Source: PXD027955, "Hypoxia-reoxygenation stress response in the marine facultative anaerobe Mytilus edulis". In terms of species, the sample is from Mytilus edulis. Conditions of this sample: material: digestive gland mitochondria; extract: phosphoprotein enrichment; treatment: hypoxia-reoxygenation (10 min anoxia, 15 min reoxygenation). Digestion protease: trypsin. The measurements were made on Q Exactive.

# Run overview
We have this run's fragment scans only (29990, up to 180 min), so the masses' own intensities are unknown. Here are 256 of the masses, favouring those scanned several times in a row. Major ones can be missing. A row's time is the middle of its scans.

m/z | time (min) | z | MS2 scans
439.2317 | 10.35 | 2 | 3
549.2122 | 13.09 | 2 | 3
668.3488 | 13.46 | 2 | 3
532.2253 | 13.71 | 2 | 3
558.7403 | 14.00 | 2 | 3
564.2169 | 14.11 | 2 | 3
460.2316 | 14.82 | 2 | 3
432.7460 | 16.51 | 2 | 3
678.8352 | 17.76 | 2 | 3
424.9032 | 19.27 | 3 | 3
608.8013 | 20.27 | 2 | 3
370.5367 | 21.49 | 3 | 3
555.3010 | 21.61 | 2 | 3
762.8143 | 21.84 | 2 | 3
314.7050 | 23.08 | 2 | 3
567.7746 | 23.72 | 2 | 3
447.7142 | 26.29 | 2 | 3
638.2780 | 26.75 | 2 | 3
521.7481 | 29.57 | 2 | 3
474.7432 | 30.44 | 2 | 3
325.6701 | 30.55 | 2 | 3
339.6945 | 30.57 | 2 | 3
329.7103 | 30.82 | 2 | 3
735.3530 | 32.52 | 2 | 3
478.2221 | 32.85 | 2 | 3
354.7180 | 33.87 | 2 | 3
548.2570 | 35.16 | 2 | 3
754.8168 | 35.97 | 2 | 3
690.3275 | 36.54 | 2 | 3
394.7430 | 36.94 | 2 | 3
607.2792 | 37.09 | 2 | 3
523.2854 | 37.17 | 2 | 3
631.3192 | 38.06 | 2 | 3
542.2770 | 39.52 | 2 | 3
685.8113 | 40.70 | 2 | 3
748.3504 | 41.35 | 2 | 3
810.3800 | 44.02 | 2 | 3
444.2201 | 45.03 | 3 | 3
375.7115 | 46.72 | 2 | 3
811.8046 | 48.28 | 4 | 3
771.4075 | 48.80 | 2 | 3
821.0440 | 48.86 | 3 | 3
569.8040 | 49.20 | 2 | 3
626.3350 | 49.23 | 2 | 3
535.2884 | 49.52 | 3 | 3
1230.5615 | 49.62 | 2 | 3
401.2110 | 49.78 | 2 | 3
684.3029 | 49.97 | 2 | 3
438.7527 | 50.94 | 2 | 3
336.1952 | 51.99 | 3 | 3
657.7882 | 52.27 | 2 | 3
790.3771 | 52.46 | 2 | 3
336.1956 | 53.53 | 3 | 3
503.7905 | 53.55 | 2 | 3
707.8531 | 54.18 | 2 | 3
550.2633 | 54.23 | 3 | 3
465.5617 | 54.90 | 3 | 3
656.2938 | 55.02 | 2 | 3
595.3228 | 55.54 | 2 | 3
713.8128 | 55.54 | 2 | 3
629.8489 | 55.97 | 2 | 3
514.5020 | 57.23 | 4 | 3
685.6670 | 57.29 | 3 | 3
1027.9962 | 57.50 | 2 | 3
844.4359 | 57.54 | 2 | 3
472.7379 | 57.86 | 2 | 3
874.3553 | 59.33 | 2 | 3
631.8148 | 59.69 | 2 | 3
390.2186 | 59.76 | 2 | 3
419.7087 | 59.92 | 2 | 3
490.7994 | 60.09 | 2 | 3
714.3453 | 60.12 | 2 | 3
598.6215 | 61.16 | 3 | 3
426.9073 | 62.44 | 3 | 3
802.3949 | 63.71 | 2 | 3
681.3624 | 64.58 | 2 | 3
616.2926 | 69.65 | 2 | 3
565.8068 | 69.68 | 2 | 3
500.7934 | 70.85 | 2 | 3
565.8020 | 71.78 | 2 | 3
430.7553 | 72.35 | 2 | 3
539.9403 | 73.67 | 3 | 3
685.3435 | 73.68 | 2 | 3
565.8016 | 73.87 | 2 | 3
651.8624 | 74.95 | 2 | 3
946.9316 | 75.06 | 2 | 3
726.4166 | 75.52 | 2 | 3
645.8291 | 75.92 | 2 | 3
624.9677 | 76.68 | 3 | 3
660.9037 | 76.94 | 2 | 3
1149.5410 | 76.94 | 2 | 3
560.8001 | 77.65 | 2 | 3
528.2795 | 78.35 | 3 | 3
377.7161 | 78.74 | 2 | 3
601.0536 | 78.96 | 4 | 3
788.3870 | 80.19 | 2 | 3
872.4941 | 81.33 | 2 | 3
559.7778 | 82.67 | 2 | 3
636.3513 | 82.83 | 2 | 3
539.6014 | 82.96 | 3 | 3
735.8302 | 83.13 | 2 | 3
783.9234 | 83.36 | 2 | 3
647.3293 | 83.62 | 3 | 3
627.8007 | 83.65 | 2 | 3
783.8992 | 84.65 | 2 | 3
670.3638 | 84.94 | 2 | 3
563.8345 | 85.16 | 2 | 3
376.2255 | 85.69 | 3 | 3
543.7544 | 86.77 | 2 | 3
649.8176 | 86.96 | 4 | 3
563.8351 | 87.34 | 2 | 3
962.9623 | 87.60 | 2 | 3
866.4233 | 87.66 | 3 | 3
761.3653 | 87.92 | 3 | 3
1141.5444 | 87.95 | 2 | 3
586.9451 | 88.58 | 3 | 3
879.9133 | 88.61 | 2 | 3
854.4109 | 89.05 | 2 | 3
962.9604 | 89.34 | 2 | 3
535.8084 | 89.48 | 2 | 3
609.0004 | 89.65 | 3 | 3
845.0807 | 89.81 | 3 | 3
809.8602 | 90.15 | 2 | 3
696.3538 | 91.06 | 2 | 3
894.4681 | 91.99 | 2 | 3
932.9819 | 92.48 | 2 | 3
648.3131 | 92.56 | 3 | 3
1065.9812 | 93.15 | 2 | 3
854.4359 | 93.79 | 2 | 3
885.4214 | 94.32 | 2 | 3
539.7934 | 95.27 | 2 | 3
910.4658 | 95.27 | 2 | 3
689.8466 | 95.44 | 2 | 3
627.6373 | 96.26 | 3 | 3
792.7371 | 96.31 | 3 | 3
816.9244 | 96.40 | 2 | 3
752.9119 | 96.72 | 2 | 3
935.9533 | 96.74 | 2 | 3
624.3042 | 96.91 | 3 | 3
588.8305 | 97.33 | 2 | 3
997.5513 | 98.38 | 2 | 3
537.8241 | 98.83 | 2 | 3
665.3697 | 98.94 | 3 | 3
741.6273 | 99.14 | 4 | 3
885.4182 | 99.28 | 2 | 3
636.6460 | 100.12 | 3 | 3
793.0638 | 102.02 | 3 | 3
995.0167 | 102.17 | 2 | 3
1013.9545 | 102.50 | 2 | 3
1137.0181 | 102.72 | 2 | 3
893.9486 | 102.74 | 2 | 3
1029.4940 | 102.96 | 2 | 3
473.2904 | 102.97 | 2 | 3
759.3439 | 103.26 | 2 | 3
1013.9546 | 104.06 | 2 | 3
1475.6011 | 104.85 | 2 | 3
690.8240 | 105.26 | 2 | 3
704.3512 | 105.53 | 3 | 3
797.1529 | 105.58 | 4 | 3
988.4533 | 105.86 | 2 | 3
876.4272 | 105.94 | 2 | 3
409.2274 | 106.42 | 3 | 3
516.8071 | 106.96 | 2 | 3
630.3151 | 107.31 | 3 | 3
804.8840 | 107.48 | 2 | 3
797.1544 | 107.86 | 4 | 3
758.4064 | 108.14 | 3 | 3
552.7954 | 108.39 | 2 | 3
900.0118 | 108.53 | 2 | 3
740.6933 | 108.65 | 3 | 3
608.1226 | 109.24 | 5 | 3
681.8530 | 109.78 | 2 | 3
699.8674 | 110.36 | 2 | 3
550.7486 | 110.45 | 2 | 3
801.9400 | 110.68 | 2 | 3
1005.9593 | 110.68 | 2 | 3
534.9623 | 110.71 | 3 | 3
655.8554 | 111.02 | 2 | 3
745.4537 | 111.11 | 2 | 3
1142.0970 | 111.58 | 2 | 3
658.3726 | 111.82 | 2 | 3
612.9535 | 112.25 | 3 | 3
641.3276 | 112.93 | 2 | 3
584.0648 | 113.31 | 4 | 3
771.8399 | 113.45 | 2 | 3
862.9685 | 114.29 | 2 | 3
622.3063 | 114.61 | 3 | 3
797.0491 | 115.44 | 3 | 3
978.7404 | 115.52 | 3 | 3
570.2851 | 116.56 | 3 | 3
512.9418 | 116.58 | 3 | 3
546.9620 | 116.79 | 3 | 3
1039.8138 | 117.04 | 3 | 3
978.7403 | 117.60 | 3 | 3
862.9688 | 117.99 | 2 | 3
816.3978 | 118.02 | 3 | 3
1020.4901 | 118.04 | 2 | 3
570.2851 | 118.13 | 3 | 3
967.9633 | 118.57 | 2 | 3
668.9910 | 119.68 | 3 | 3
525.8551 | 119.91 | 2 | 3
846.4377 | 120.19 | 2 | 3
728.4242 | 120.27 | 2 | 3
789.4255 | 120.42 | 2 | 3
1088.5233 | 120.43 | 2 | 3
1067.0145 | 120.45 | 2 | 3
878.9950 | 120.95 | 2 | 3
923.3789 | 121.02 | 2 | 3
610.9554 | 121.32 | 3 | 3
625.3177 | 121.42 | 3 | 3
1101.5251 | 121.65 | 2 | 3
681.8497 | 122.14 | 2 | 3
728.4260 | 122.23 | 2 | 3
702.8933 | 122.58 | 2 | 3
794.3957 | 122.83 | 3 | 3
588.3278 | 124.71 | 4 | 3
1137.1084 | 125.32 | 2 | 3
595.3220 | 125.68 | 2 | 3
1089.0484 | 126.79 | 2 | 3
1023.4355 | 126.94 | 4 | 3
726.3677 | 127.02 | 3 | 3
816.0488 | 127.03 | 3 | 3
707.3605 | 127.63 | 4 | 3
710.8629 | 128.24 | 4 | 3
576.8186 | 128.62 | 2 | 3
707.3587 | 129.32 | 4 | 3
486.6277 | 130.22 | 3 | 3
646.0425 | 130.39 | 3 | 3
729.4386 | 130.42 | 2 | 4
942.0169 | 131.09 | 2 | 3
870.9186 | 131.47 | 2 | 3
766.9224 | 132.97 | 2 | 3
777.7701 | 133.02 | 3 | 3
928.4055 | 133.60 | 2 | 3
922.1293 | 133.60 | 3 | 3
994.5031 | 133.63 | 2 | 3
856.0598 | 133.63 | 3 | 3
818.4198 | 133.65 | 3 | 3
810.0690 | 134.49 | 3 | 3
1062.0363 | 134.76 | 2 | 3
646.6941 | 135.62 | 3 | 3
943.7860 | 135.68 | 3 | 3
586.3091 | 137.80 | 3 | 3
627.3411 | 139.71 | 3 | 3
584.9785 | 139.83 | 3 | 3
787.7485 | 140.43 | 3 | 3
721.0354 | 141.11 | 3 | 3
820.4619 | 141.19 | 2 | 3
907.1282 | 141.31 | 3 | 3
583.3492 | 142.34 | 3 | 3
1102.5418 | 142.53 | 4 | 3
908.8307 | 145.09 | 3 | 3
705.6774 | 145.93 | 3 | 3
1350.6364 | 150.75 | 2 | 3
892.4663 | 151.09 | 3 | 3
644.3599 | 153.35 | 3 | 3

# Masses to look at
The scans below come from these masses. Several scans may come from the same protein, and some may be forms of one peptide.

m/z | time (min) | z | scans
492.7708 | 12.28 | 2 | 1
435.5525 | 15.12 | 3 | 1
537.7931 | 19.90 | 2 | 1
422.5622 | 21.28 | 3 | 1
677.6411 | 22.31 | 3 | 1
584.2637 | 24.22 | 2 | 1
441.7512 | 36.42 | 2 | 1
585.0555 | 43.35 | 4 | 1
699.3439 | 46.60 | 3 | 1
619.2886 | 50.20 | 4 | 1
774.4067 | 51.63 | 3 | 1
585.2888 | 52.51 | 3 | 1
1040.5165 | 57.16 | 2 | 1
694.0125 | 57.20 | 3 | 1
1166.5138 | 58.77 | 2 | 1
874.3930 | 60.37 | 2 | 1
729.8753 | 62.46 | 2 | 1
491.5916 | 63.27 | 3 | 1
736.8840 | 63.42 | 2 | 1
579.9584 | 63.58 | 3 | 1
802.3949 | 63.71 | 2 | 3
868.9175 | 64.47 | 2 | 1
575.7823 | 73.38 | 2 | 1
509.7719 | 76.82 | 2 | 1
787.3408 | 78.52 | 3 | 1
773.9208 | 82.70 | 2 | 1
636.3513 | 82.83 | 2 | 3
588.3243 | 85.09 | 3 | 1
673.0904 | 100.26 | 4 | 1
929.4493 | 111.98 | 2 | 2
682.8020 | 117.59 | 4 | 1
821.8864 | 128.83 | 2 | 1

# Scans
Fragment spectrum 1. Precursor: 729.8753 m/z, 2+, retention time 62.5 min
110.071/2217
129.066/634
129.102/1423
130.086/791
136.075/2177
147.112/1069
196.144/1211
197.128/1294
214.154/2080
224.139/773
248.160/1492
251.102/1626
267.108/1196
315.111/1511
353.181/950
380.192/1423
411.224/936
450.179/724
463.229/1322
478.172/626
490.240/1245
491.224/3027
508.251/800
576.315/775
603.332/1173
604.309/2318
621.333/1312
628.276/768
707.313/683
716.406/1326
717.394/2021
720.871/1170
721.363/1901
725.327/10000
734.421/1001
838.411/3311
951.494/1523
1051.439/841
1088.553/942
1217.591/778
Candidate: QIEHLLPGC[Carbamidomethyl]YTK, very high
From: SLC30A5_7 (MEDL_24828, A0A8S3RVP8)
Annotated peaks: 147.112 [y1], 248.160 [y2], 411.224 [y3], 628.276 [y5], 725.327 [y6], 838.411 [y7], 951.494 [y8], 1088.553 [y9], 1217.591 [y10], 508.251 [b4], 621.333 [b5], 734.421 [b6], 129.102 [y1-H2O], 130.086 [y1-NH3], 707.313 [y6-H2O], 224.139 [b2-H2O], 353.181 [b3-H2O], 490.240 [b4-H2O], 491.224 [b4-NH3], 604.309 [b5-NH3], 716.406 [b6-H2O], 717.394 [b6-NH3], 214.154 [a2], 720.871 [precursor-H2O(2+)], 721.363 [precursor-NH3(2+)], 267.108 [EH internal], 315.111 [PGC[Carbamidomethyl] internal], 380.192 [IEH internal], 478.172 [PGC[Carbamidomethyl]Y internal], 110.071 [immonium H], 136.075 [immonium Y]

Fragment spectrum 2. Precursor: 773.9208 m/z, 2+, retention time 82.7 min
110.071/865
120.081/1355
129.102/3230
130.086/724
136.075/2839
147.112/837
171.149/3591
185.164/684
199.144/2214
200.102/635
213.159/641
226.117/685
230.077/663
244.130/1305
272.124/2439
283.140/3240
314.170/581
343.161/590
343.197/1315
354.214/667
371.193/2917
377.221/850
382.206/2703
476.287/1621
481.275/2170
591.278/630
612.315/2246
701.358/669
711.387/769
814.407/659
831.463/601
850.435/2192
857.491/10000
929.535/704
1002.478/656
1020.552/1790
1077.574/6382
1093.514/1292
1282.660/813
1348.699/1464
Candidate: VVDGVGYPGQVVMVK, very high
From: Large ribosomal subunit protein bL9m (MEDL_27587, A0A8S3RXI4)
Annotated peaks: 147.112 [y1], 377.221 [y3], 476.287 [y4], 857.491 [y8], 1020.552 [y9], 1077.574 [y10], 1348.699 [y13], 199.144 [b2], 314.170 [b3], 371.193 [b4], 129.102 [y1-H2O], 130.086 [y1-NH3], 171.149 [a2], 343.197 [a4], 272.124 [VDG internal], 283.140 [PGQ internal], 382.206 [PGQV internal], 481.275 [PGQVV internal], 612.315 [PGQVVM internal], 136.075 [immonium Y]

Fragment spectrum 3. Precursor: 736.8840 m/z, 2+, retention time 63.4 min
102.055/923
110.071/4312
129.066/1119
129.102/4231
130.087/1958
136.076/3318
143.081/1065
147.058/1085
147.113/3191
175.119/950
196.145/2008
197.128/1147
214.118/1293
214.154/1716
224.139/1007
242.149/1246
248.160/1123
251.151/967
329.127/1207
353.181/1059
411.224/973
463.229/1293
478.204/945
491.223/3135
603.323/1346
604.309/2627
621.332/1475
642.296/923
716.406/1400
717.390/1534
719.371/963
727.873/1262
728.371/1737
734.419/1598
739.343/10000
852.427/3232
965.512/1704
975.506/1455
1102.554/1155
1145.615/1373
Relative to scan 1, the neutral mass is about 14.02 Da heavier. Recurring here: that scan's b5, b6, y1, y2 and y3. Moved by the same mass: that scan's y5 to 642.296, y6 to 739.343, y7 to 852.427, y8 to 965.512.
Candidate: QIEHLLPGC[Propionamide]YTK, moderate
From: SLC30A5_7 (MEDL_24828, A0A8S3RVP8), if the peptide is right
Annotated peaks: 147.113 [y1], 248.160 [y2], 411.224 [y3], 642.296 [y5], 739.343 [y6], 852.427 [y7], 965.512 [y8], 242.149 [b2], 621.332 [b5], 734.419 [b6], 129.102 [y1-H2O], 130.087 [y1-NH3], 224.139 [b2-H2O], 353.181 [b3-H2O], 491.223 [b4-NH3], 603.323 [b5-H2O], 604.309 [b5-NH3], 716.406 [b6-H2O], 717.390 [b6-NH3], 214.154 [a2], 727.873 [precursor-H2O(2+)], 728.371 [precursor-NH3(2+)], 251.151 [HL internal], 329.127 [PGC[Propionamide] internal], 102.055 [immonium E], 110.071 [immonium H], 136.076 [immonium Y]

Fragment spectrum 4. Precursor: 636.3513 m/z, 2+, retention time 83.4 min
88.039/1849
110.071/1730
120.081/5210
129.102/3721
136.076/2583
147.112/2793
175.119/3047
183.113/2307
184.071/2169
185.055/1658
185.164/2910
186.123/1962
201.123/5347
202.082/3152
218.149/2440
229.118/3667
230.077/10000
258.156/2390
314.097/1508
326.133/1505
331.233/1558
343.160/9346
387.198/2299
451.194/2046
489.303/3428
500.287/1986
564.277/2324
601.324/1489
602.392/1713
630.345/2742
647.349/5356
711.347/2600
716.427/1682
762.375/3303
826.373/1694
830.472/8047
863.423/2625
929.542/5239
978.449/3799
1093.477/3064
Candidate: NDLVNNLGTIAK, very high
From: HSP90B (MEDL_30204, A0A8S3S5L7)
Annotated peaks: 147.112 [y1], 218.149 [y2], 331.233 [y3], 489.303 [y5], 602.392 [y6], 716.427 [y7], 830.472 [y8], 929.542 [y9], 230.077 [b2], 343.160 [b3], 129.102 [y1-H2O], 201.123 [y2-NH3], 326.133 [b3-NH3], 202.082 [a2], 229.118 [DL internal], 88.039 [immonium D]

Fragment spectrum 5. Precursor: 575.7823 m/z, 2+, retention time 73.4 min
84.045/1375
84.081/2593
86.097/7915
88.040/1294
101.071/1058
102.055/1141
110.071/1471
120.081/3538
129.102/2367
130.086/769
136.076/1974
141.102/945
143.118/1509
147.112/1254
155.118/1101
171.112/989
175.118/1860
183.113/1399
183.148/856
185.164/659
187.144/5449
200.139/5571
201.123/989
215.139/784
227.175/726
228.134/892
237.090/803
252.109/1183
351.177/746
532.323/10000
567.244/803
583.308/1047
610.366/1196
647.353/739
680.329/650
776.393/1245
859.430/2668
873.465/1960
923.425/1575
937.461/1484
Candidate: NIM[Oxidation]EDPFIR, very high
From: COP9 signalosome complex subunit 2 (MEDL_5349, A0A8S3Q247)
Annotated peaks: 175.118 [y1], 532.323 [y4], 647.353 [y5], 776.393 [y6], 923.425 [y7], 228.134 [b2], 859.430 [y7-CH4SO], 200.139 [a2], 84.045 [immonium E-H2O], 86.097 [immonium L/I], 88.040 [immonium D], 102.055 [immonium E], 120.081 [immonium F]

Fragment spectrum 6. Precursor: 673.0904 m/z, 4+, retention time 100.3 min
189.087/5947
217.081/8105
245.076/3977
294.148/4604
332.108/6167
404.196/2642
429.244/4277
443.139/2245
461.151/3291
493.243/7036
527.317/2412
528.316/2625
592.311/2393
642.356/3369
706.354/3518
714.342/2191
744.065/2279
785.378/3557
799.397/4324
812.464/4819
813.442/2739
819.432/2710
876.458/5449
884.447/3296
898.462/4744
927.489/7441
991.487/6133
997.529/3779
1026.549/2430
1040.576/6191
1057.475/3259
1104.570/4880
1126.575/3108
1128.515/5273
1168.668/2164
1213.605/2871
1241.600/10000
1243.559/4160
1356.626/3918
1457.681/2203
Candidate: TDDEVVAREEEAIKLDGLNVAQM[Oxidation]K, very high
From: HSP90B (MEDL_30204, A0A8S3S5L7)
Annotated peaks: 294.148 [y2], 493.243 [y4], 592.311 [y5], 706.354 [y6], 819.432 [y7], 876.458 [y8], 991.487 [y9], 1104.570 [y10], 217.081 [b2], 332.108 [b3], 461.151 [b4], 1457.681 [b13], 799.397 [b22(3+)], 404.196 [y3-H2O], 429.244 [y4-CH4SO], 528.316 [y5-CH4SO], 642.356 [y6-CH4SO], 812.464 [y8-CH4SO], 927.489 [y9-CH4SO], 1040.576 [y10-CH4SO], 1168.668 [y11-CH4SO], 443.139 [b4-H2O], 189.087 [a2], 245.076 [DE internal]

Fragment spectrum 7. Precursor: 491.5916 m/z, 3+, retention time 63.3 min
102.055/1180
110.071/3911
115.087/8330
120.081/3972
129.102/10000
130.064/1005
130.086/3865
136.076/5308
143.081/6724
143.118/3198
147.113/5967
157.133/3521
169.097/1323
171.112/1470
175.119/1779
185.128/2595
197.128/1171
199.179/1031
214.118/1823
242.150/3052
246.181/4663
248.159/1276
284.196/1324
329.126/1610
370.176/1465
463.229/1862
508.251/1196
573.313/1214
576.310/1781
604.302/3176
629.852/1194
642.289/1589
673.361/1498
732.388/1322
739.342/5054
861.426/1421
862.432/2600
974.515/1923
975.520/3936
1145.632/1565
Against scan 1, the neutral mass is about 14.02 Da heavier. Shared peaks include scan 1's b4, y1 and y2. Shifted by that mass: scan 1's y5 to 642.289, y6 to 739.342.
Candidate: QIEHLLPGC[Propionamide]YTK, moderate
From: SLC30A5_7 (MEDL_24828, A0A8S3RVP8), if the peptide is right
Annotated peaks: 147.113 [y1], 248.159 [y2], 642.289 [y5], 739.342 [y6], 370.176 [y6(2+)], 242.150 [b2], 508.251 [b4], 129.102 [y1-H2O], 130.086 [y1-NH3], 604.302 [b5-NH3], 329.126 [PGC[Propionamide] internal], 102.055 [immonium E], 110.071 [immonium H], 136.076 [immonium Y]

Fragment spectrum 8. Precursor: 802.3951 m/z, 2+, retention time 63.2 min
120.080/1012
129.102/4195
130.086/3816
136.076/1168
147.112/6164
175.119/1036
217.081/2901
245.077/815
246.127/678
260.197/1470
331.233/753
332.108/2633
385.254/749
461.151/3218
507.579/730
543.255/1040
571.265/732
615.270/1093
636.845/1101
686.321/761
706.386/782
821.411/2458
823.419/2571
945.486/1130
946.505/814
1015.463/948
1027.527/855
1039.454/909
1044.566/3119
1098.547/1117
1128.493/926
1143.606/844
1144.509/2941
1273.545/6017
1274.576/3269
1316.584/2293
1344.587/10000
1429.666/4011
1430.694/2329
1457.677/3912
Relative to scan 6, the neutral mass is about 1085.56 Da lighter. Shared peaks include that scan's b2, b3, b4 and b13.
Candidate: TDDEVVAREEEAIK, very high
From: HSP90B (MEDL_30204, A0A8S3S5L7)
Annotated peaks: 147.112 [y1], 260.197 [y2], 331.233 [y3], 1044.566 [y9], 636.845 [y11(2+)], 217.081 [b2], 332.108 [b3], 461.151 [b4], 1015.463 [b9], 1144.509 [b10], 1273.545 [b11], 1344.587 [b12], 1457.677 [b13], 129.102 [y1-H2O], 130.086 [y1-NH3], 245.077 [DE internal]

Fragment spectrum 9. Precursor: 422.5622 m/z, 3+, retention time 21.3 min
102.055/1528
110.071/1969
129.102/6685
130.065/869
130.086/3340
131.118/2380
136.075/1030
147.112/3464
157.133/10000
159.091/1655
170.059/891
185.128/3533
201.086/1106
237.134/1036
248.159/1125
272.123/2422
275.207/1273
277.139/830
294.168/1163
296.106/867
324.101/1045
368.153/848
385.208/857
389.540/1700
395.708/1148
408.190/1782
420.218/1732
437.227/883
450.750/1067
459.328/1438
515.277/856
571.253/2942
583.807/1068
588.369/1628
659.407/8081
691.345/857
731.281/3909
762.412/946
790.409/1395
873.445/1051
Candidate: VHRPGWGVTEK, very high
From: SLC30A5_7 (MEDL_24828, A0A8S3RVP8)
Annotated peaks: 147.112 [y1], 873.445 [y8], 437.227 [y8(2+)], 515.277 [y9(2+)], 583.807 [y10(2+)], 389.540 [y10(3+)], 237.134 [b2], 790.409 [b7], 395.708 [b7(2+)], 129.102 [y1-H2O], 130.086 [y1-NH3], 762.412 [a7], 102.055 [immonium E], 110.071 [immonium H], 159.091 [immonium W]

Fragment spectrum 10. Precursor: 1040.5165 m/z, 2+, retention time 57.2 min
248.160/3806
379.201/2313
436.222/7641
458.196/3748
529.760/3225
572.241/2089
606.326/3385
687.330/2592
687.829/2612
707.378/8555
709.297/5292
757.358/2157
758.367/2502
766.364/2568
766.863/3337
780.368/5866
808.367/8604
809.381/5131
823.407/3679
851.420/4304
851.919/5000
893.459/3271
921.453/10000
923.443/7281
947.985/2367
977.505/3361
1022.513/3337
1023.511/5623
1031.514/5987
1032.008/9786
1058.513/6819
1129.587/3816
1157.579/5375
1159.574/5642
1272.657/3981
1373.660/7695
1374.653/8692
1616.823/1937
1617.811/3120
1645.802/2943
Candidate: ADRDNHVLHVTDTGIGMTK, very high
From: HSP90B (MEDL_30204, A0A8S3S5L7)
Annotated peaks: 248.160 [y2], 379.201 [y3], 436.222 [y4], 606.326 [y6], 707.378 [y7], 923.443 [y9], 1022.513 [y10], 1159.574 [y11], 1272.657 [y12], 458.196 [b4], 572.241 [b5], 709.297 [b6], 808.367 [b7], 921.453 [b8], 1058.513 [b9], 529.760 [b9(2+)], 1157.579 [b10], 1373.660 [b12], 687.330 [b12(2+)], 766.364 [b14(2+)], 851.420 [b16(2+)], 757.358 [b14-H2O(2+)], 780.368 [a7], 893.459 [a8], 1129.587 [a10], 1031.514 [precursor-H2O(2+)], 1032.008 [precursor-NH3(2+)], 687.829 [b12(2+)+i], 766.863 [b14(2+)+i], 851.919 [b16(2+)+i], 1374.653 [b12+i]

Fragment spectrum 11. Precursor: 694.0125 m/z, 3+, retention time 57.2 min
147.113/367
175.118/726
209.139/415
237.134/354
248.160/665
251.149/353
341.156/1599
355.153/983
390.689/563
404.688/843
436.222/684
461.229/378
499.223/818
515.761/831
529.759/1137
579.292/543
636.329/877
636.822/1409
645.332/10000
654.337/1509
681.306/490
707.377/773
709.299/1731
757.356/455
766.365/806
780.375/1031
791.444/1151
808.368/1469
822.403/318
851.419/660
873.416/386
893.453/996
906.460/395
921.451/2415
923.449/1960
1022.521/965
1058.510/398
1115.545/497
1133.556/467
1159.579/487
The same neutral mass as scan 10, in a different charge state and at about the same time. The peaks in common include that scan's b14(2+), b16(2+), y2, y4, y7, y9, y10 and y11.
Candidate: ADRDNHVLHVTDTGIGMTK, very high
From: HSP90B (MEDL_30204, A0A8S3S5L7)
Annotated peaks: 147.113 [y1], 248.160 [y2], 436.222 [y4], 707.377 [y7], 822.403 [y8], 923.449 [y9], 1022.521 [y10], 1159.579 [y11], 709.299 [b6], 355.153 [b6(2+)], 808.368 [b7], 404.688 [b7(2+)], 921.451 [b8], 461.229 [b8(2+)], 1058.510 [b9], 529.759 [b9(2+)], 579.292 [b10(2+)], 766.365 [b14(2+)], 851.419 [b16(2+)], 757.356 [b14-H2O(2+)], 681.306 [a6], 780.375 [a7], 893.453 [a8], 209.139 [HV-CO internal], 237.134 [HV internal], 251.149 [LH internal]

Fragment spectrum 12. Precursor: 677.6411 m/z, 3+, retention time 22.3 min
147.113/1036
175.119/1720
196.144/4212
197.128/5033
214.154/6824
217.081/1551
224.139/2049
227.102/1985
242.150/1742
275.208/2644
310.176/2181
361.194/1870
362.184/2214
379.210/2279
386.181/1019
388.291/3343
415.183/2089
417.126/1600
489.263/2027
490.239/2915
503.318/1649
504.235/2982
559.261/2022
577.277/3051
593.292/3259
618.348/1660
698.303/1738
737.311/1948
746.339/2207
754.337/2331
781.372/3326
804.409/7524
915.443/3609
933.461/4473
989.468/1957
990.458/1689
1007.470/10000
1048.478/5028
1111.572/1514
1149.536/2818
Candidate: QLHQSC[Carbamidomethyl]QTDEGEDDLKK, very high
From: COP9 signalosome complex subunit 2 (MEDL_5349, A0A8S3Q247)
Annotated peaks: 147.113 [y1], 275.208 [y2], 388.291 [y3], 503.318 [y4], 618.348 [y5], 804.409 [y7], 933.461 [y8], 1048.478 [y9], 1149.536 [y10], 242.150 [b2], 379.210 [b3], 754.337 [b6], 915.443 [y8-H2O], 224.139 [b2-H2O], 361.194 [b3-H2O], 362.184 [b3-NH3], 489.263 [b4-H2O], 490.239 [b4-NH3], 577.277 [b5-NH3], 737.311 [b6-NH3], 214.154 [a2], 217.081 [TD internal], 417.126 [GEDD internal]

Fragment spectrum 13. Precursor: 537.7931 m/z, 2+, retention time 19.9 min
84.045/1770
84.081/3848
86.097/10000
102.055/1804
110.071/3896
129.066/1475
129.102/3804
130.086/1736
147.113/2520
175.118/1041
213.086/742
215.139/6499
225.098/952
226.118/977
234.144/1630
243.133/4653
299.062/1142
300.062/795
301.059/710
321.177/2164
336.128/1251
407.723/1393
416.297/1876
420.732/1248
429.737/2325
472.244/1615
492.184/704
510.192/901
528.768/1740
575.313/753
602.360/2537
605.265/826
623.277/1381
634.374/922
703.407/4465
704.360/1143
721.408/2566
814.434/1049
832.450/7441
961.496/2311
Candidate: LEETGEIRK, very high
From: Large ribosomal subunit protein bL9m (MEDL_27587, A0A8S3RXI4)
Annotated peaks: 147.113 [y1], 416.297 [y3], 602.360 [y5], 703.407 [y6], 832.450 [y7], 961.496 [y8], 243.133 [b2], 129.102 [y1-H2O], 130.086 [y1-NH3], 814.434 [y7-H2O], 407.723 [y7-H2O(2+)], 472.244 [y8-H2O(2+)], 215.139 [a2], 84.045 [immonium E-H2O], 84.081 [immonium K-NH3], 86.097 [immonium L/I], 102.055 [immonium E]

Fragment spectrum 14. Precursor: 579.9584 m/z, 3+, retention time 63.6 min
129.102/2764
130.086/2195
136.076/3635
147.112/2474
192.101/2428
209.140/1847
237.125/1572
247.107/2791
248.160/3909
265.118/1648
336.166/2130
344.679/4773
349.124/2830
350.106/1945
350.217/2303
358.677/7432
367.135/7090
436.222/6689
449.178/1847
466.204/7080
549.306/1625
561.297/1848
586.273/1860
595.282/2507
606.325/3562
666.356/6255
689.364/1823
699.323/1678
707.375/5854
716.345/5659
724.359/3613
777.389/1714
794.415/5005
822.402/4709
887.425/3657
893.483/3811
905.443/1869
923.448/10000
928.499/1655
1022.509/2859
Relative to scan 11, the neutral mass is about 342.16 Da lighter. Recurring here: scan 11's y1, y2, y4, y7, y8, y9 and y10. Moved by the same mass, divided by the ion's charge: scan 11's b6 to 367.135 (b3 here), b7 to 466.204 (b4 here), b9 to 716.345 (b6 here), b9(2+) to 358.677 (b6(2+) here), b14(2+) to 595.282 (b11(2+) here).
Candidate: DNHVLHVTDTGIGMTK, very high
From: HSP90B (MEDL_30204, A0A8S3S5L7)
Annotated peaks: 147.112 [y1], 248.160 [y2], 436.222 [y4], 549.306 [y5], 606.325 [y6], 707.375 [y7], 822.402 [y8], 923.448 [y9], 1022.509 [y10], 367.135 [b3], 466.204 [b4], 716.345 [b6], 358.677 [b6(2+)], 595.282 [b11(2+)], 129.102 [y1-H2O], 130.086 [y1-NH3], 689.364 [y7-H2O], 905.443 [y9-H2O], 349.124 [b3-H2O], 350.106 [b3-NH3], 449.178 [b4-NH3], 699.323 [b6-NH3], 586.273 [b11-H2O(2+)], 350.217 [HVL internal]

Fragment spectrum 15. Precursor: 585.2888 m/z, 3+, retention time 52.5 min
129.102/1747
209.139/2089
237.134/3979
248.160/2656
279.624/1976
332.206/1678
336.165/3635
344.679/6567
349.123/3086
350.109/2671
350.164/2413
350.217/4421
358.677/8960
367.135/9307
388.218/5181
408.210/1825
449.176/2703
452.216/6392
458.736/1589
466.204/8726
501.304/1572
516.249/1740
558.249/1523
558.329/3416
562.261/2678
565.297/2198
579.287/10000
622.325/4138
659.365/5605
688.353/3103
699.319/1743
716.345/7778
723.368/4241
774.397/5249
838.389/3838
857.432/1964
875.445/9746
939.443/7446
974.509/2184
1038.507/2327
Compared with scan 14, the neutral mass is about 15.99 Da heavier. Recurring here: that scan's b3, b4, b6, b6(2+) and y2. Shifted by that mass: scan 14's y4 to 452.216, y5 to 565.297, y6 to 622.325, y7 to 723.368, y8 to 838.389.
Candidate: DNHVLHVTDTGIGM[Oxidation]TK, very high
From: HSP90B (MEDL_30204, A0A8S3S5L7)
Annotated peaks: 248.160 [y2], 452.216 [y4], 565.297 [y5], 622.325 [y6], 723.368 [y7], 838.389 [y8], 939.443 [y9], 1038.507 [y10], 367.135 [b3], 466.204 [b4], 579.287 [b5], 716.345 [b6], 358.677 [b6(2+)], 408.210 [b7(2+)], 458.736 [b8(2+)], 516.249 [b9(2+)], 129.102 [y1-H2O], 388.218 [y4-CH4SO], 501.304 [y5-CH4SO], 774.397 [y8-CH4SO], 875.445 [y9-CH4SO], 974.509 [y10-CH4SO], 349.123 [b3-H2O], 350.109 [b3-NH3], 449.176 [b4-NH3], 562.261 [b5-NH3], 699.319 [b6-NH3], 350.164 [b6-NH3(2+)], 688.353 [a6], 209.139 [HV-CO internal], 237.134 [HV internal], 350.217 [HVL internal]

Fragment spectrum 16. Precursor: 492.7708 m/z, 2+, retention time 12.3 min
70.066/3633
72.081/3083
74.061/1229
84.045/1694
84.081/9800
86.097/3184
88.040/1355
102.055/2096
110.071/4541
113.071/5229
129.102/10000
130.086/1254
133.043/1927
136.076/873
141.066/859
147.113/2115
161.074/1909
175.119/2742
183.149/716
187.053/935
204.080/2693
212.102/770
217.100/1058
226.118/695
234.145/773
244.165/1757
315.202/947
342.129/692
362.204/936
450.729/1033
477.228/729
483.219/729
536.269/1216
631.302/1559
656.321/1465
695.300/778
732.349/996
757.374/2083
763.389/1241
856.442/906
Candidate: KVTPEDAPK, very high
From: KPNB1 (MEDL_46187, A0A8S3TQ48)
Annotated peaks: 147.113 [y1], 244.165 [y2], 315.202 [y3], 656.321 [y6], 757.374 [y7], 856.442 [y8], 129.102 [y1-H2O], 130.086 [y1-NH3], 342.129 [PED internal], 70.066 [immonium P], 72.081 [immonium V], 74.061 [immonium T], 84.045 [immonium E-H2O], 84.081 [immonium K-NH3], 88.040 [immonium D], 102.055 [immonium E]

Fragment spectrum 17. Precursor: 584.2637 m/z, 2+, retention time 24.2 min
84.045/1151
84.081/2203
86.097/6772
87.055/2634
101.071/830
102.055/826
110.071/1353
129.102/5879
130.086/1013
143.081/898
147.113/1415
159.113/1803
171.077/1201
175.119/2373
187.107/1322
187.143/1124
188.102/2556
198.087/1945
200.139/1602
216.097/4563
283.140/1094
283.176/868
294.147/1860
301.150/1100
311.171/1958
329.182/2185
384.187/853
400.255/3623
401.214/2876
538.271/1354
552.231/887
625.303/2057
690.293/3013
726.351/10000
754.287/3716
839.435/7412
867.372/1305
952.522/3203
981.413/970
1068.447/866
Candidate: VSNLSDEEM[Oxidation]K, very high
From: TNase-like domain-containing protein (MEDL_28764, A0A8S3S1L0)
Annotated peaks: 147.113 [y1], 294.147 [y2], 552.231 [y4], 754.287 [y6], 867.372 [y7], 981.413 [y8], 1068.447 [y9], 187.107 [b2], 301.150 [b3], 129.102 [y1-H2O], 130.086 [y1-NH3], 690.293 [y6-CH4SO], 283.140 [b3-H2O], 159.113 [a2], 84.045 [immonium E-H2O], 84.081 [immonium K-NH3], 86.097 [immonium L/I], 87.055 [immonium N], 102.055 [immonium E]

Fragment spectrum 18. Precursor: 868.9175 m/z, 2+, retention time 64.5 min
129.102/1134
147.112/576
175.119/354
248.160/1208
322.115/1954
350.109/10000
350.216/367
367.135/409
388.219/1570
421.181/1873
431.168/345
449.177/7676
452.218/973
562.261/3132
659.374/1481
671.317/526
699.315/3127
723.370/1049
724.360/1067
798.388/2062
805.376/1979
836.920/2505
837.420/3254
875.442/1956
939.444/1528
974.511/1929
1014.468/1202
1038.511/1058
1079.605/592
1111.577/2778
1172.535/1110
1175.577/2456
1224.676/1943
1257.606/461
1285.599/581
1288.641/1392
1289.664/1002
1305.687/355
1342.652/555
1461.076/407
Relative to scan 15, the neutral mass is about 17.02 Da lighter. Recurring here: scan 15's y2, y4, y7, y9 and y10. Moved by the same mass: that scan's b3 to 350.109, b4 to 449.177, b5 to 562.261, b6 to 699.315.
Candidate: DN[Ammonia-loss]HVLHVTDTGIGM[Oxidation]TK, moderate
From: HSP90B (MEDL_30204, A0A8S3S5L7), if the peptide is right
Annotated peaks: 147.112 [y1], 248.160 [y2], 452.218 [y4], 723.370 [y7], 939.444 [y9], 1038.511 [y10], 1175.577 [y11], 350.109 [b3], 449.177 [b4], 562.261 [b5], 699.315 [b6], 798.388 [b7], 1014.468 [b9], 1172.535 [b11], 129.102 [y1-H2O], 388.219 [y4-CH4SO], 659.374 [y7-CH4SO], 875.442 [y9-CH4SO], 974.511 [y10-CH4SO], 1111.577 [y11-CH4SO], 431.168 [b4-H2O], 322.115 [a3], 421.181 [a4], 836.920 [precursor-CH4SO(2+)], 350.216 [HVL internal], 837.420 [precursor-CH4SO(2+)+i]

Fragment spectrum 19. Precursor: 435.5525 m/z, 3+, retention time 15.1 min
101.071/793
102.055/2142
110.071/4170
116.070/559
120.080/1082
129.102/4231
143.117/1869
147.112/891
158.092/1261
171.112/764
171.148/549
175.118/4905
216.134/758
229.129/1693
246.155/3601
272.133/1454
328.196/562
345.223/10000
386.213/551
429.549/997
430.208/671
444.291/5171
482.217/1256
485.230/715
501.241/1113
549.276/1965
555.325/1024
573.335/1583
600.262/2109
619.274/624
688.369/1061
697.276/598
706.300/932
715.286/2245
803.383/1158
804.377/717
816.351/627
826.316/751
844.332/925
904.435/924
Candidate: QGSKTDDEVVAR, very high
From: HSP90B (MEDL_30204, A0A8S3S5L7)
Annotated peaks: 175.118 [y1], 246.155 [y2], 345.223 [y3], 444.291 [y4], 573.335 [y5], 803.383 [y7], 904.435 [y8], 229.129 [y2-NH3], 328.196 [y3-NH3], 555.325 [y5-H2O], 485.230 [b5-NH3], 600.262 [b6-NH3], 715.286 [b7-NH3], 844.332 [b8-NH3], 101.071 [a1], 158.092 [a2], 429.549 [precursor-H2O(3+)], 143.117 [VA-CO internal], 171.112 [VA internal], 216.134 [SK internal], 102.055 [immonium E]

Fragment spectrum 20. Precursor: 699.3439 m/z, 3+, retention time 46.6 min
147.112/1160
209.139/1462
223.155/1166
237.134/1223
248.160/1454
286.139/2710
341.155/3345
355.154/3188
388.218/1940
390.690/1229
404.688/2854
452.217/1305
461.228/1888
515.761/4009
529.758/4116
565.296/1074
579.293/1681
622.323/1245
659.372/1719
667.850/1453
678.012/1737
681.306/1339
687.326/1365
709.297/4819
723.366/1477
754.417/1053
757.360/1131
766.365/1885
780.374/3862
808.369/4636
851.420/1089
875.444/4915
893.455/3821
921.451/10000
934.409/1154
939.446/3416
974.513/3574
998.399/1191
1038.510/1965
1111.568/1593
Compared with scan 10, the neutral mass is about 15.99 Da heavier. Shared peaks include scan 10's b6, b7, b8, b9(2+), b12(2+), b14(2+), b16(2+) and y2. Moved by the same mass: that scan's y4 to 452.217, y6 to 622.323, y7 to 723.366, y9 to 939.446, y10 to 1038.510.
Candidate: ADRDNHVLHVTDTGIGM[Oxidation]TK, very high
From: HSP90B (MEDL_30204, A0A8S3S5L7)
Annotated peaks: 147.112 [y1], 248.160 [y2], 452.217 [y4], 565.296 [y5], 622.323 [y6], 723.366 [y7], 939.446 [y9], 1038.510 [y10], 709.297 [b6], 355.154 [b6(2+)], 808.369 [b7], 404.688 [b7(2+)], 921.451 [b8], 461.228 [b8(2+)], 529.758 [b9(2+)], 579.293 [b10(2+)], 687.326 [b12(2+)], 766.365 [b14(2+)], 851.420 [b16(2+)], 388.218 [y4-CH4SO], 659.372 [y7-CH4SO], 875.444 [y9-CH4SO], 974.513 [y10-CH4SO], 1111.568 [y11-CH4SO], 757.360 [b14-H2O(2+)], 681.306 [a6], 780.374 [a7], 893.455 [a8], 678.012 [precursor-CH4SO(3+)], 209.139 [HV-CO internal], 237.134 [HV internal]

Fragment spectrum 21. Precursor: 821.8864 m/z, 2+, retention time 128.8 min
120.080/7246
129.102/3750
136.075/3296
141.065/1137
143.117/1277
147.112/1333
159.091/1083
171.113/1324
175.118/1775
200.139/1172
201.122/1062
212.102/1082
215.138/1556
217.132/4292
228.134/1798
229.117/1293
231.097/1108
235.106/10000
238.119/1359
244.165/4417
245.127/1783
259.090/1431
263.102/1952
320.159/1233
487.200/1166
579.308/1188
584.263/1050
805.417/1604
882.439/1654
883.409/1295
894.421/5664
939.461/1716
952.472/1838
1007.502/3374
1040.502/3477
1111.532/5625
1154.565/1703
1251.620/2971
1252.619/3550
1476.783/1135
Candidate: DFEPFLAEDTSFPK, very high
From: EXPERA domain-containing protein (MEDL_68990, A0A8S3VIS3)
Annotated peaks: 147.112 [y1], 244.165 [y2], 579.308 [y5], 894.421 [y8], 1007.502 [y9], 1154.565 [y10], 1251.620 [y11], 263.102 [b2], 129.102 [y1-H2O], 235.106 [a2], 217.132 [PF-CO internal], 245.127 [PF internal], 120.080 [immonium F], 1252.619 [y11+i]

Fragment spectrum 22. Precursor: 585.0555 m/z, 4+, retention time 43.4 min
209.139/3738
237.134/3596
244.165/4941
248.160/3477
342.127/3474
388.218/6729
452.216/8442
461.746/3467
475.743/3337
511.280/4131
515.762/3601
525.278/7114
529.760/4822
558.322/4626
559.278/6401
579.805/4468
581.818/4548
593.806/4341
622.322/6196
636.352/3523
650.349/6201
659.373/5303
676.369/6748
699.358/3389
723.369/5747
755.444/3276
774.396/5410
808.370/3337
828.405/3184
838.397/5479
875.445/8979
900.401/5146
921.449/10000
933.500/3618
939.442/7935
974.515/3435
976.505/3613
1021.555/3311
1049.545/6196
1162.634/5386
Relative to scan 20, the neutral mass is about 241.18 Da heavier. Recurring here: scan 20's y2, y4, y6, y7 and y9. Shifted by that mass, divided by the ion's charge: that scan's b6(2+) to 475.743 (b8(2+) here), b7 to 1049.545 (b9 here), b7(2+) to 525.278 (b9(2+) here), b8 to 1162.634 (b10 here), b8(2+) to 581.818 (b10(2+) here).
Candidate: IKADRDNHVLHVTDTGIGM[Oxidation]TK, very high
From: HSP90B (MEDL_30204, A0A8S3S5L7)
Annotated peaks: 248.160 [y2], 452.216 [y4], 622.322 [y6], 723.369 [y7], 838.397 [y8], 939.442 [y9], 475.743 [b8(2+)], 1049.545 [b9], 525.278 [b9(2+)], 1162.634 [b10], 581.818 [b10(2+)], 388.218 [b10(3+)], 650.349 [b11(2+)], 558.322 [y6-CH4SO], 659.373 [y7-CH4SO], 774.396 [y8-CH4SO], 875.445 [y9-CH4SO], 974.515 [y10-CH4SO], 1021.555 [a9], 209.139 [HV-CO internal], 237.134 [HV internal]

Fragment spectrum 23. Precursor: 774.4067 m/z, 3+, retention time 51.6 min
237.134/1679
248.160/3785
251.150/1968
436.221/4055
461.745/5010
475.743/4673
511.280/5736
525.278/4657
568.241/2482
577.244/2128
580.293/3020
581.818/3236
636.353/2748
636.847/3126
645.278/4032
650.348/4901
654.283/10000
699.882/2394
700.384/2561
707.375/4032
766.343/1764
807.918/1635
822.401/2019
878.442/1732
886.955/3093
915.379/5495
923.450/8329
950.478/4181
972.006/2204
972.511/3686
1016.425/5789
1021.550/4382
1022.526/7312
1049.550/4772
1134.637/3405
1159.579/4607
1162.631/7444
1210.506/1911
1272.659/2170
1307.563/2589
Compared with scan 22, the neutral mass is about 15.99 Da lighter. Recurring here: scan 22's b8(2+), b9, b9(2+), b10, b10(2+), b11(2+) and y2. Moved by the same mass: that scan's y4 to 436.221, y7 to 707.375, y8 to 822.401, y9 to 923.450.
Candidate: IKADRDNHVLHVTDTGIGMTK, very high
From: HSP90B (MEDL_30204, A0A8S3S5L7)
Annotated peaks: 248.160 [y2], 436.221 [y4], 707.375 [y7], 822.401 [y8], 923.450 [y9], 1022.526 [y10], 1159.579 [y11], 580.293 [y11(2+)], 1272.659 [y12], 950.478 [b8], 475.743 [b8(2+)], 1049.550 [b9], 525.278 [b9(2+)], 1162.631 [b10], 581.818 [b10(2+)], 650.348 [b11(2+)], 699.882 [b12(2+)], 807.918 [b14(2+)], 886.955 [b16(2+)], 972.006 [b18(2+)], 878.442 [b16-NH3(2+)], 1021.550 [a9], 1134.637 [a10], 237.134 [HV internal], 251.150 [LH internal], 700.384 [b12(2+)+i], 972.511 [b18(2+)+i]
Apparently also in the isolation window: ELPGHTGYLSC[Carbamidomethyl]C[Carbamidomethyl]R/2 at m/z 775.35, with 915.379 [y7], 1016.425 [y8], 1210.506 [y10], 1307.563 [y11]

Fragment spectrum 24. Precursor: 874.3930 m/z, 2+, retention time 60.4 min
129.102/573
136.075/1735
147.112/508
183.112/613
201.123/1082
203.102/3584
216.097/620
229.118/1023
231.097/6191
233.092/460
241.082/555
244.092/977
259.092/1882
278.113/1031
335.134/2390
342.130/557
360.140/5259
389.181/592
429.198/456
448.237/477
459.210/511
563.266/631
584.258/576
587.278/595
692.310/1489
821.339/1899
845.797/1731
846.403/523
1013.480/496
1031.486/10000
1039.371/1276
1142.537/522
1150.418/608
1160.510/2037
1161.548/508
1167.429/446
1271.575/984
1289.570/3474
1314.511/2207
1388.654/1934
Candidate: none found

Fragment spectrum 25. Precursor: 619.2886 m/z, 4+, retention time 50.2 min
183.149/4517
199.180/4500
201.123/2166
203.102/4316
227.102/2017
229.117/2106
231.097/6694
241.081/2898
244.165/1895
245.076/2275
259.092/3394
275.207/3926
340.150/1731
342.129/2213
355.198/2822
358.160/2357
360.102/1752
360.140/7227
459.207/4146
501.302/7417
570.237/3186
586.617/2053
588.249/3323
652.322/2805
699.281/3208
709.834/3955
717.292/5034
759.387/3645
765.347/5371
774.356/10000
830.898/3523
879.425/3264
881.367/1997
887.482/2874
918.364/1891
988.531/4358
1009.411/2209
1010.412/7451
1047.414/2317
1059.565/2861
Candidate: no peptide assigned

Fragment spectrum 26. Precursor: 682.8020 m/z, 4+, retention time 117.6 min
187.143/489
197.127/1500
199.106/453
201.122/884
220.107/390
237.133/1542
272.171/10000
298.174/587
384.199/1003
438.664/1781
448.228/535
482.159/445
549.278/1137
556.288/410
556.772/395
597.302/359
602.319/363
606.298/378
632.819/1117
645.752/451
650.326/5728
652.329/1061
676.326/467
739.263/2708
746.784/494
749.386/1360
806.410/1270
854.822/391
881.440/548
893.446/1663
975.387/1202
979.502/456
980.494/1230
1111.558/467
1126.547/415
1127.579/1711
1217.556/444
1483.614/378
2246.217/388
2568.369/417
Candidate: HNDDEQHVWESDSEAFTVSKDPR, high
From: HSP90B (MEDL_30204, A0A8S3S5L7)
Annotated peaks: 272.171 [y2], 602.319 [y5], 676.326 [y12(2+)], 482.159 [b4], 739.263 [b6], 438.664 [b7(2+)], 975.387 [b8], 645.752 [b10(2+)], 746.784 [b12(2+)], 854.822 [b14(2+)]

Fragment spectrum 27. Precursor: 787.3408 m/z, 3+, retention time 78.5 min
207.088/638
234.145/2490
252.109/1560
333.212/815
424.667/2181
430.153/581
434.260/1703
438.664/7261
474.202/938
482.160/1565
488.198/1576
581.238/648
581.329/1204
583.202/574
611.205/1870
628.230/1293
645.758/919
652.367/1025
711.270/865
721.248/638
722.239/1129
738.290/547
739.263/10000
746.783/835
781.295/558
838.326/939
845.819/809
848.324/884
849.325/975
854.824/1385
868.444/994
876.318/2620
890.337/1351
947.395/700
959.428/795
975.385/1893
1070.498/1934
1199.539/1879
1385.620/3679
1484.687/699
Relative to scan 26, the neutral mass is about 368.18 Da lighter. Shared peaks include scan 26's b4, b6, b7(2+), b8, b10(2+), b12(2+) and b14(2+). Moved by the same mass: that scan's y5 to 234.145 (y2 here).
Candidate: HNDDEQHVWESDSEAFTVSK, very high
From: HSP90B (MEDL_30204, A0A8S3S5L7)
Annotated peaks: 234.145 [y2], 333.212 [y3], 434.260 [y4], 581.329 [y5], 652.367 [y6], 868.444 [y8], 1070.498 [y10], 1199.539 [y11], 1385.620 [y12], 1484.687 [y13], 252.109 [b2], 482.160 [b4], 611.205 [b5], 739.263 [b6], 876.318 [b7], 438.664 [b7(2+)], 975.385 [b8], 488.198 [b8(2+)], 581.238 [b9(2+)], 645.758 [b10(2+)], 746.783 [b12(2+)], 854.824 [b14(2+)], 890.337 [b15(2+)], 721.248 [b6-H2O], 722.239 [b6-NH3], 430.153 [b7-NH3(2+)], 781.295 [b13-H2O(2+)], 845.819 [b14-H2O(2+)], 711.270 [a6], 848.324 [a7], 947.395 [a8]

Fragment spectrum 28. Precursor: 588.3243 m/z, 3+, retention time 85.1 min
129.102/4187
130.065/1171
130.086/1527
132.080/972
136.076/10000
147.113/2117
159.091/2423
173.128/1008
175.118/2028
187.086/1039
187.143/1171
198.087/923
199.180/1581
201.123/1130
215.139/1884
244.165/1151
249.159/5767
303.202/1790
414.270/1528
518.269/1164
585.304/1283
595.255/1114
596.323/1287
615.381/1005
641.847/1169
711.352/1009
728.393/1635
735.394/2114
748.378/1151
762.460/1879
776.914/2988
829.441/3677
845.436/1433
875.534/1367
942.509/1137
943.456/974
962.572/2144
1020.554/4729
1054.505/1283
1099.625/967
Candidate: YIQSATHSIFAQIGVK, high
From: SLC30A5_7 (MEDL_24828, A0A8S3RVP8)
Annotated peaks: 147.113 [y1], 303.202 [y3], 615.381 [y6], 875.534 [y8], 962.572 [y9], 1099.625 [y10], 129.102 [y1-H2O], 130.086 [y1-NH3], 735.394 [y14-NH3(2+)], 249.159 [a2], 136.076 [immonium Y]

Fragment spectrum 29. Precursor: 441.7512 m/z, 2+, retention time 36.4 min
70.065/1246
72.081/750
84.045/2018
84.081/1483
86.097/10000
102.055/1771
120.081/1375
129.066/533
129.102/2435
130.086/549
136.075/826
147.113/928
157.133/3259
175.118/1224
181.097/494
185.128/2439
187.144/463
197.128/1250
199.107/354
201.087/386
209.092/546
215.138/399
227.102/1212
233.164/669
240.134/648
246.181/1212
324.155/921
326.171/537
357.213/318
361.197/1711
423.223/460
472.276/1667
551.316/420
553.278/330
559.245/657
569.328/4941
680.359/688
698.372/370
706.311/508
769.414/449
Candidate: LAEPPEVK, very high
From: SLC30A5_7 (MEDL_24828, A0A8S3RVP8)
Annotated peaks: 147.113 [y1], 246.181 [y2], 472.276 [y4], 569.328 [y5], 698.372 [y6], 769.414 [y7], 185.128 [b2], 129.102 [y1-H2O], 130.086 [y1-NH3], 357.213 [y3-H2O], 551.316 [y5-H2O], 680.359 [y6-H2O], 157.133 [a2], 199.107 [EP-CO internal], 201.087 [AE internal], 209.092 [EP-H2O internal], 227.102 [EP internal], 324.155 [EPP internal], 326.171 [PEV internal], 423.223 [PPEV internal], 70.065 [immonium P], 72.081 [immonium V], 84.045 [immonium E-H2O], 84.081 [immonium K-NH3], 86.097 [immonium L/I], 102.055 [immonium E]

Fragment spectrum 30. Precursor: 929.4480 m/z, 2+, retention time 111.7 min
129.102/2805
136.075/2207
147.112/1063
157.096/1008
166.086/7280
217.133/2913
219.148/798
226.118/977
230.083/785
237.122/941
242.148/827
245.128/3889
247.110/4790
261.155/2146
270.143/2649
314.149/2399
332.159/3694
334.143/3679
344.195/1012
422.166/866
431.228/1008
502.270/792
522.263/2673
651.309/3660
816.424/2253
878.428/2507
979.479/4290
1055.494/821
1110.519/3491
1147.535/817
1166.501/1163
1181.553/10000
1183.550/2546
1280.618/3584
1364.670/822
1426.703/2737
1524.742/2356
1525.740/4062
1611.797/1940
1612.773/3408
Candidate: VM[Oxidation]SPFVAMTNIENFNK, very high
From: Calponin-homology (CH) domain-containing protein (MEDL_63466, A0A8S3VAN8)
Annotated peaks: 147.112 [y1], 261.155 [y2], 522.263 [y4], 651.309 [y5], 878.428 [y7], 979.479 [y8], 1110.519 [y9], 1181.553 [y10], 1280.618 [y11], 1524.742 [y13], 1611.797 [y14], 247.110 [b2], 334.143 [b3], 129.102 [y1-H2O], 270.143 [b3-CH4SO], 217.133 [PF-CO internal], 245.128 [PF internal], 314.149 [SPF-H2O internal], 332.159 [SPF internal], 344.195 [PFV internal], 431.228 [SPFV internal], 1525.740 [y13+i]

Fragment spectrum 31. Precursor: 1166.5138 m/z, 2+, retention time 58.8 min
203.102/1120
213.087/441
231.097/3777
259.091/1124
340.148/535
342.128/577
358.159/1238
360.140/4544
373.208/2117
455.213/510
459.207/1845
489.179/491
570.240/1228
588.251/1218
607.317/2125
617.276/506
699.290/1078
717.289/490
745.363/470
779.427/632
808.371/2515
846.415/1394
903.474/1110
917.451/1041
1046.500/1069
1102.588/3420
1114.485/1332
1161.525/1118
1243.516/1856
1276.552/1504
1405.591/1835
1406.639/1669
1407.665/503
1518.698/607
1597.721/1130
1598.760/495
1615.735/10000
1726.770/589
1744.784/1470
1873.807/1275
Candidate: TEEVEEPIEDDEATKDEPEK, very high
From: HSP90B (MEDL_30204, A0A8S3S5L7)
Annotated peaks: 373.208 [y3], 617.276 [y5], 745.363 [y6], 846.415 [y7], 917.451 [y8], 1046.500 [y9], 1161.525 [y10], 1276.552 [y11], 1405.591 [y12], 1518.698 [y13], 1615.735 [y14], 808.371 [y14(2+)], 1744.784 [y15], 1873.807 [y16], 231.097 [b2], 360.140 [b3], 459.207 [b4], 588.251 [b5], 717.289 [b6], 1597.721 [y14-H2O], 1726.770 [y15-H2O], 213.087 [b2-H2O], 342.128 [b3-H2O], 570.240 [b5-H2O], 699.290 [b6-H2O], 203.102 [a2], 259.091 [EE internal], 340.148 [EEV-H2O internal], 358.159 [EEV internal], 455.213 [VEEP internal]

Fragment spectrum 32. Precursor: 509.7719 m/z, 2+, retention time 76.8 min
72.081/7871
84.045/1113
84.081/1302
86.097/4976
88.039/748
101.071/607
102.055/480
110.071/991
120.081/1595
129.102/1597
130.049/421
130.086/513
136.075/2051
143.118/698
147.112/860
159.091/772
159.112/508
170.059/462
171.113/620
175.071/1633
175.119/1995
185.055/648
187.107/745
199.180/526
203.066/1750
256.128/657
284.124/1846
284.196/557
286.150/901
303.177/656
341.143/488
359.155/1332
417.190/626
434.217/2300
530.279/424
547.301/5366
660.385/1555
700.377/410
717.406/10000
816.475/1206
Candidate: DSVGILMQR, very high
From: SLC30A5_7 (MEDL_24828, A0A8S3RVP8)
Annotated peaks: 175.119 [y1], 303.177 [y2], 434.217 [y3], 547.301 [y4], 660.385 [y5], 717.406 [y6], 816.475 [y7], 203.066 [b2], 359.155 [b4], 286.150 [y2-NH3], 417.190 [y3-NH3], 530.279 [y4-NH3], 700.377 [y6-NH3], 185.055 [b2-H2O], 284.124 [b3-H2O], 341.143 [b4-H2O], 88.039 [a1], 175.071 [a2], 143.118 [GI-CO internal], 159.112 [SV-CO internal], 171.113 [GI internal], 187.107 [SV internal], 284.196 [GIL internal], 72.081 [immonium V], 84.045 [immonium Q-NH3], 86.097 [immonium L/I], 101.071 [immonium Q]

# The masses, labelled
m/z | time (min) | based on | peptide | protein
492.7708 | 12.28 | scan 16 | KVTPEDAPK | KPNB1 (A0A8S3TQ48)
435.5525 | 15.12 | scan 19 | QGSKTDDEVVAR | HSP90B (A0A8S3S5L7)
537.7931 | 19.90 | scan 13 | LEETGEIRK | Large ribosomal subunit protein bL9m (A0A8S3RXI4)
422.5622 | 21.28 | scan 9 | VHRPGWGVTEK | SLC30A5_7 (A0A8S3RVP8)
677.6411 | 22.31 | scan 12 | QLHQSC[Carbamidomethyl]QTDEGEDDLKK | COP9 signalosome complex subunit 2 (A0A8S3Q247)
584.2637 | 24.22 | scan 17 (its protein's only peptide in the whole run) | VSNLSDEEM[Oxidation]K | TNase-like domain-containing protein (A0A8S3S1L0) (rests on one peptide)
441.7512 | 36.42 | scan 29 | LAEPPEVK | SLC30A5_7 (A0A8S3RVP8)
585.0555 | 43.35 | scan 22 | IKADRDNHVLHVTDTGIGM[Oxidation]TK | HSP90B (A0A8S3S5L7)
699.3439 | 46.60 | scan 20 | ADRDNHVLHVTDTGIGM[Oxidation]TK | HSP90B (A0A8S3S5L7)
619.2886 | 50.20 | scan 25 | unknown | -
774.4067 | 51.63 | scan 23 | IKADRDNHVLHVTDTGIGMTK | HSP90B (A0A8S3S5L7)
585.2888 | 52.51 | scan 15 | DNHVLHVTDTGIGM[Oxidation]TK | HSP90B (A0A8S3S5L7)
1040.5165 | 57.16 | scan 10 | ADRDNHVLHVTDTGIGMTK | HSP90B (A0A8S3S5L7)
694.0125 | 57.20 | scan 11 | ADRDNHVLHVTDTGIGMTK | HSP90B (A0A8S3S5L7)
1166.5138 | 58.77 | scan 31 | TEEVEEPIEDDEATKDEPEK | HSP90B (A0A8S3S5L7)
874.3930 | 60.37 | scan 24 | unknown | -
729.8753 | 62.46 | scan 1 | QIEHLLPGC[Carbamidomethyl]YTK | SLC30A5_7 (A0A8S3RVP8)
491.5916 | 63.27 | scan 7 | QIEHLLPGC[Propionamide]YTK (uncertain) | SLC30A5_7 (A0A8S3RVP8), if the peptide is right
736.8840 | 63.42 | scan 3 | QIEHLLPGC[Propionamide]YTK (uncertain) | SLC30A5_7 (A0A8S3RVP8), if the peptide is right
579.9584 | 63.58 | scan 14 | DNHVLHVTDTGIGMTK | HSP90B (A0A8S3S5L7)
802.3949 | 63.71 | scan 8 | TDDEVVAREEEAIK | HSP90B (A0A8S3S5L7)
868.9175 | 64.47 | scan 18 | DN[Ammonia-loss]HVLHVTDTGIGM[Oxidation]TK (uncertain) | HSP90B (A0A8S3S5L7), if the peptide is right
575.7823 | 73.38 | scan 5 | NIM[Oxidation]EDPFIR | COP9 signalosome complex subunit 2 (A0A8S3Q247)
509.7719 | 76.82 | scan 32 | DSVGILMQR | SLC30A5_7 (A0A8S3RVP8)
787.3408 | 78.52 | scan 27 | HNDDEQHVWESDSEAFTVSK | HSP90B (A0A8S3S5L7)
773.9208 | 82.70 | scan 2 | VVDGVGYPGQVVMVK | Large ribosomal subunit protein bL9m (A0A8S3RXI4)
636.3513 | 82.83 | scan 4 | NDLVNNLGTIAK | HSP90B (A0A8S3S5L7)
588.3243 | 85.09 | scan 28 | YIQSATHSIFAQIGVK | SLC30A5_7 (A0A8S3RVP8)
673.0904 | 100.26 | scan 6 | TDDEVVAREEEAIKLDGLNVAQM[Oxidation]K | HSP90B (A0A8S3S5L7)
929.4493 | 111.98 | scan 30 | VM[Oxidation]SPFVAMTNIENFNK | Calponin-homology (CH) domain-containing protein (A0A8S3VAN8)
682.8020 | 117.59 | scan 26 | HNDDEQHVWESDSEAFTVSKDPR | HSP90B (A0A8S3S5L7)
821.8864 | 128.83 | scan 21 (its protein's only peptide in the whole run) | DFEPFLAEDTSFPK | EXPERA domain-containing protein (A0A8S3VIS3) (rests on one peptide)

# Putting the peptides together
- Scans 1, 9, 28, 29 and 32: 5 peptides of SLC30A5_7 (MEDL_24828, A0A8S3RVP8). These scans cover residues 10-20, 129-136, 280-288, 292-303 and 342-357 of its 368 residues. Scans 3 and 7 may belong here too.
- Scans 2 and 13: 2 peptides of Large ribosomal subunit protein bL9m (MEDL_27587, A0A8S3RXI4). These scans cover residues 82-96 and 125-133 of its 253 residues.
- Scans 4, 6, 8, 10, 11, 14, 15, 19, 20, 22, 23, 26, 27 and 31: 10 peptides of HSP90B (MEDL_30204, A0A8S3S5L7). These scans cover residues 42-69, 138-170, 216-238 and 287-306 of its 312 residues. Scan 18 may belong here too.
- Scans 5 and 12: 2 peptides of COP9 signalosome complex subunit 2 (MEDL_5349, A0A8S3Q247). These scans cover residues 168-184 and 330-338 of its 436 residues.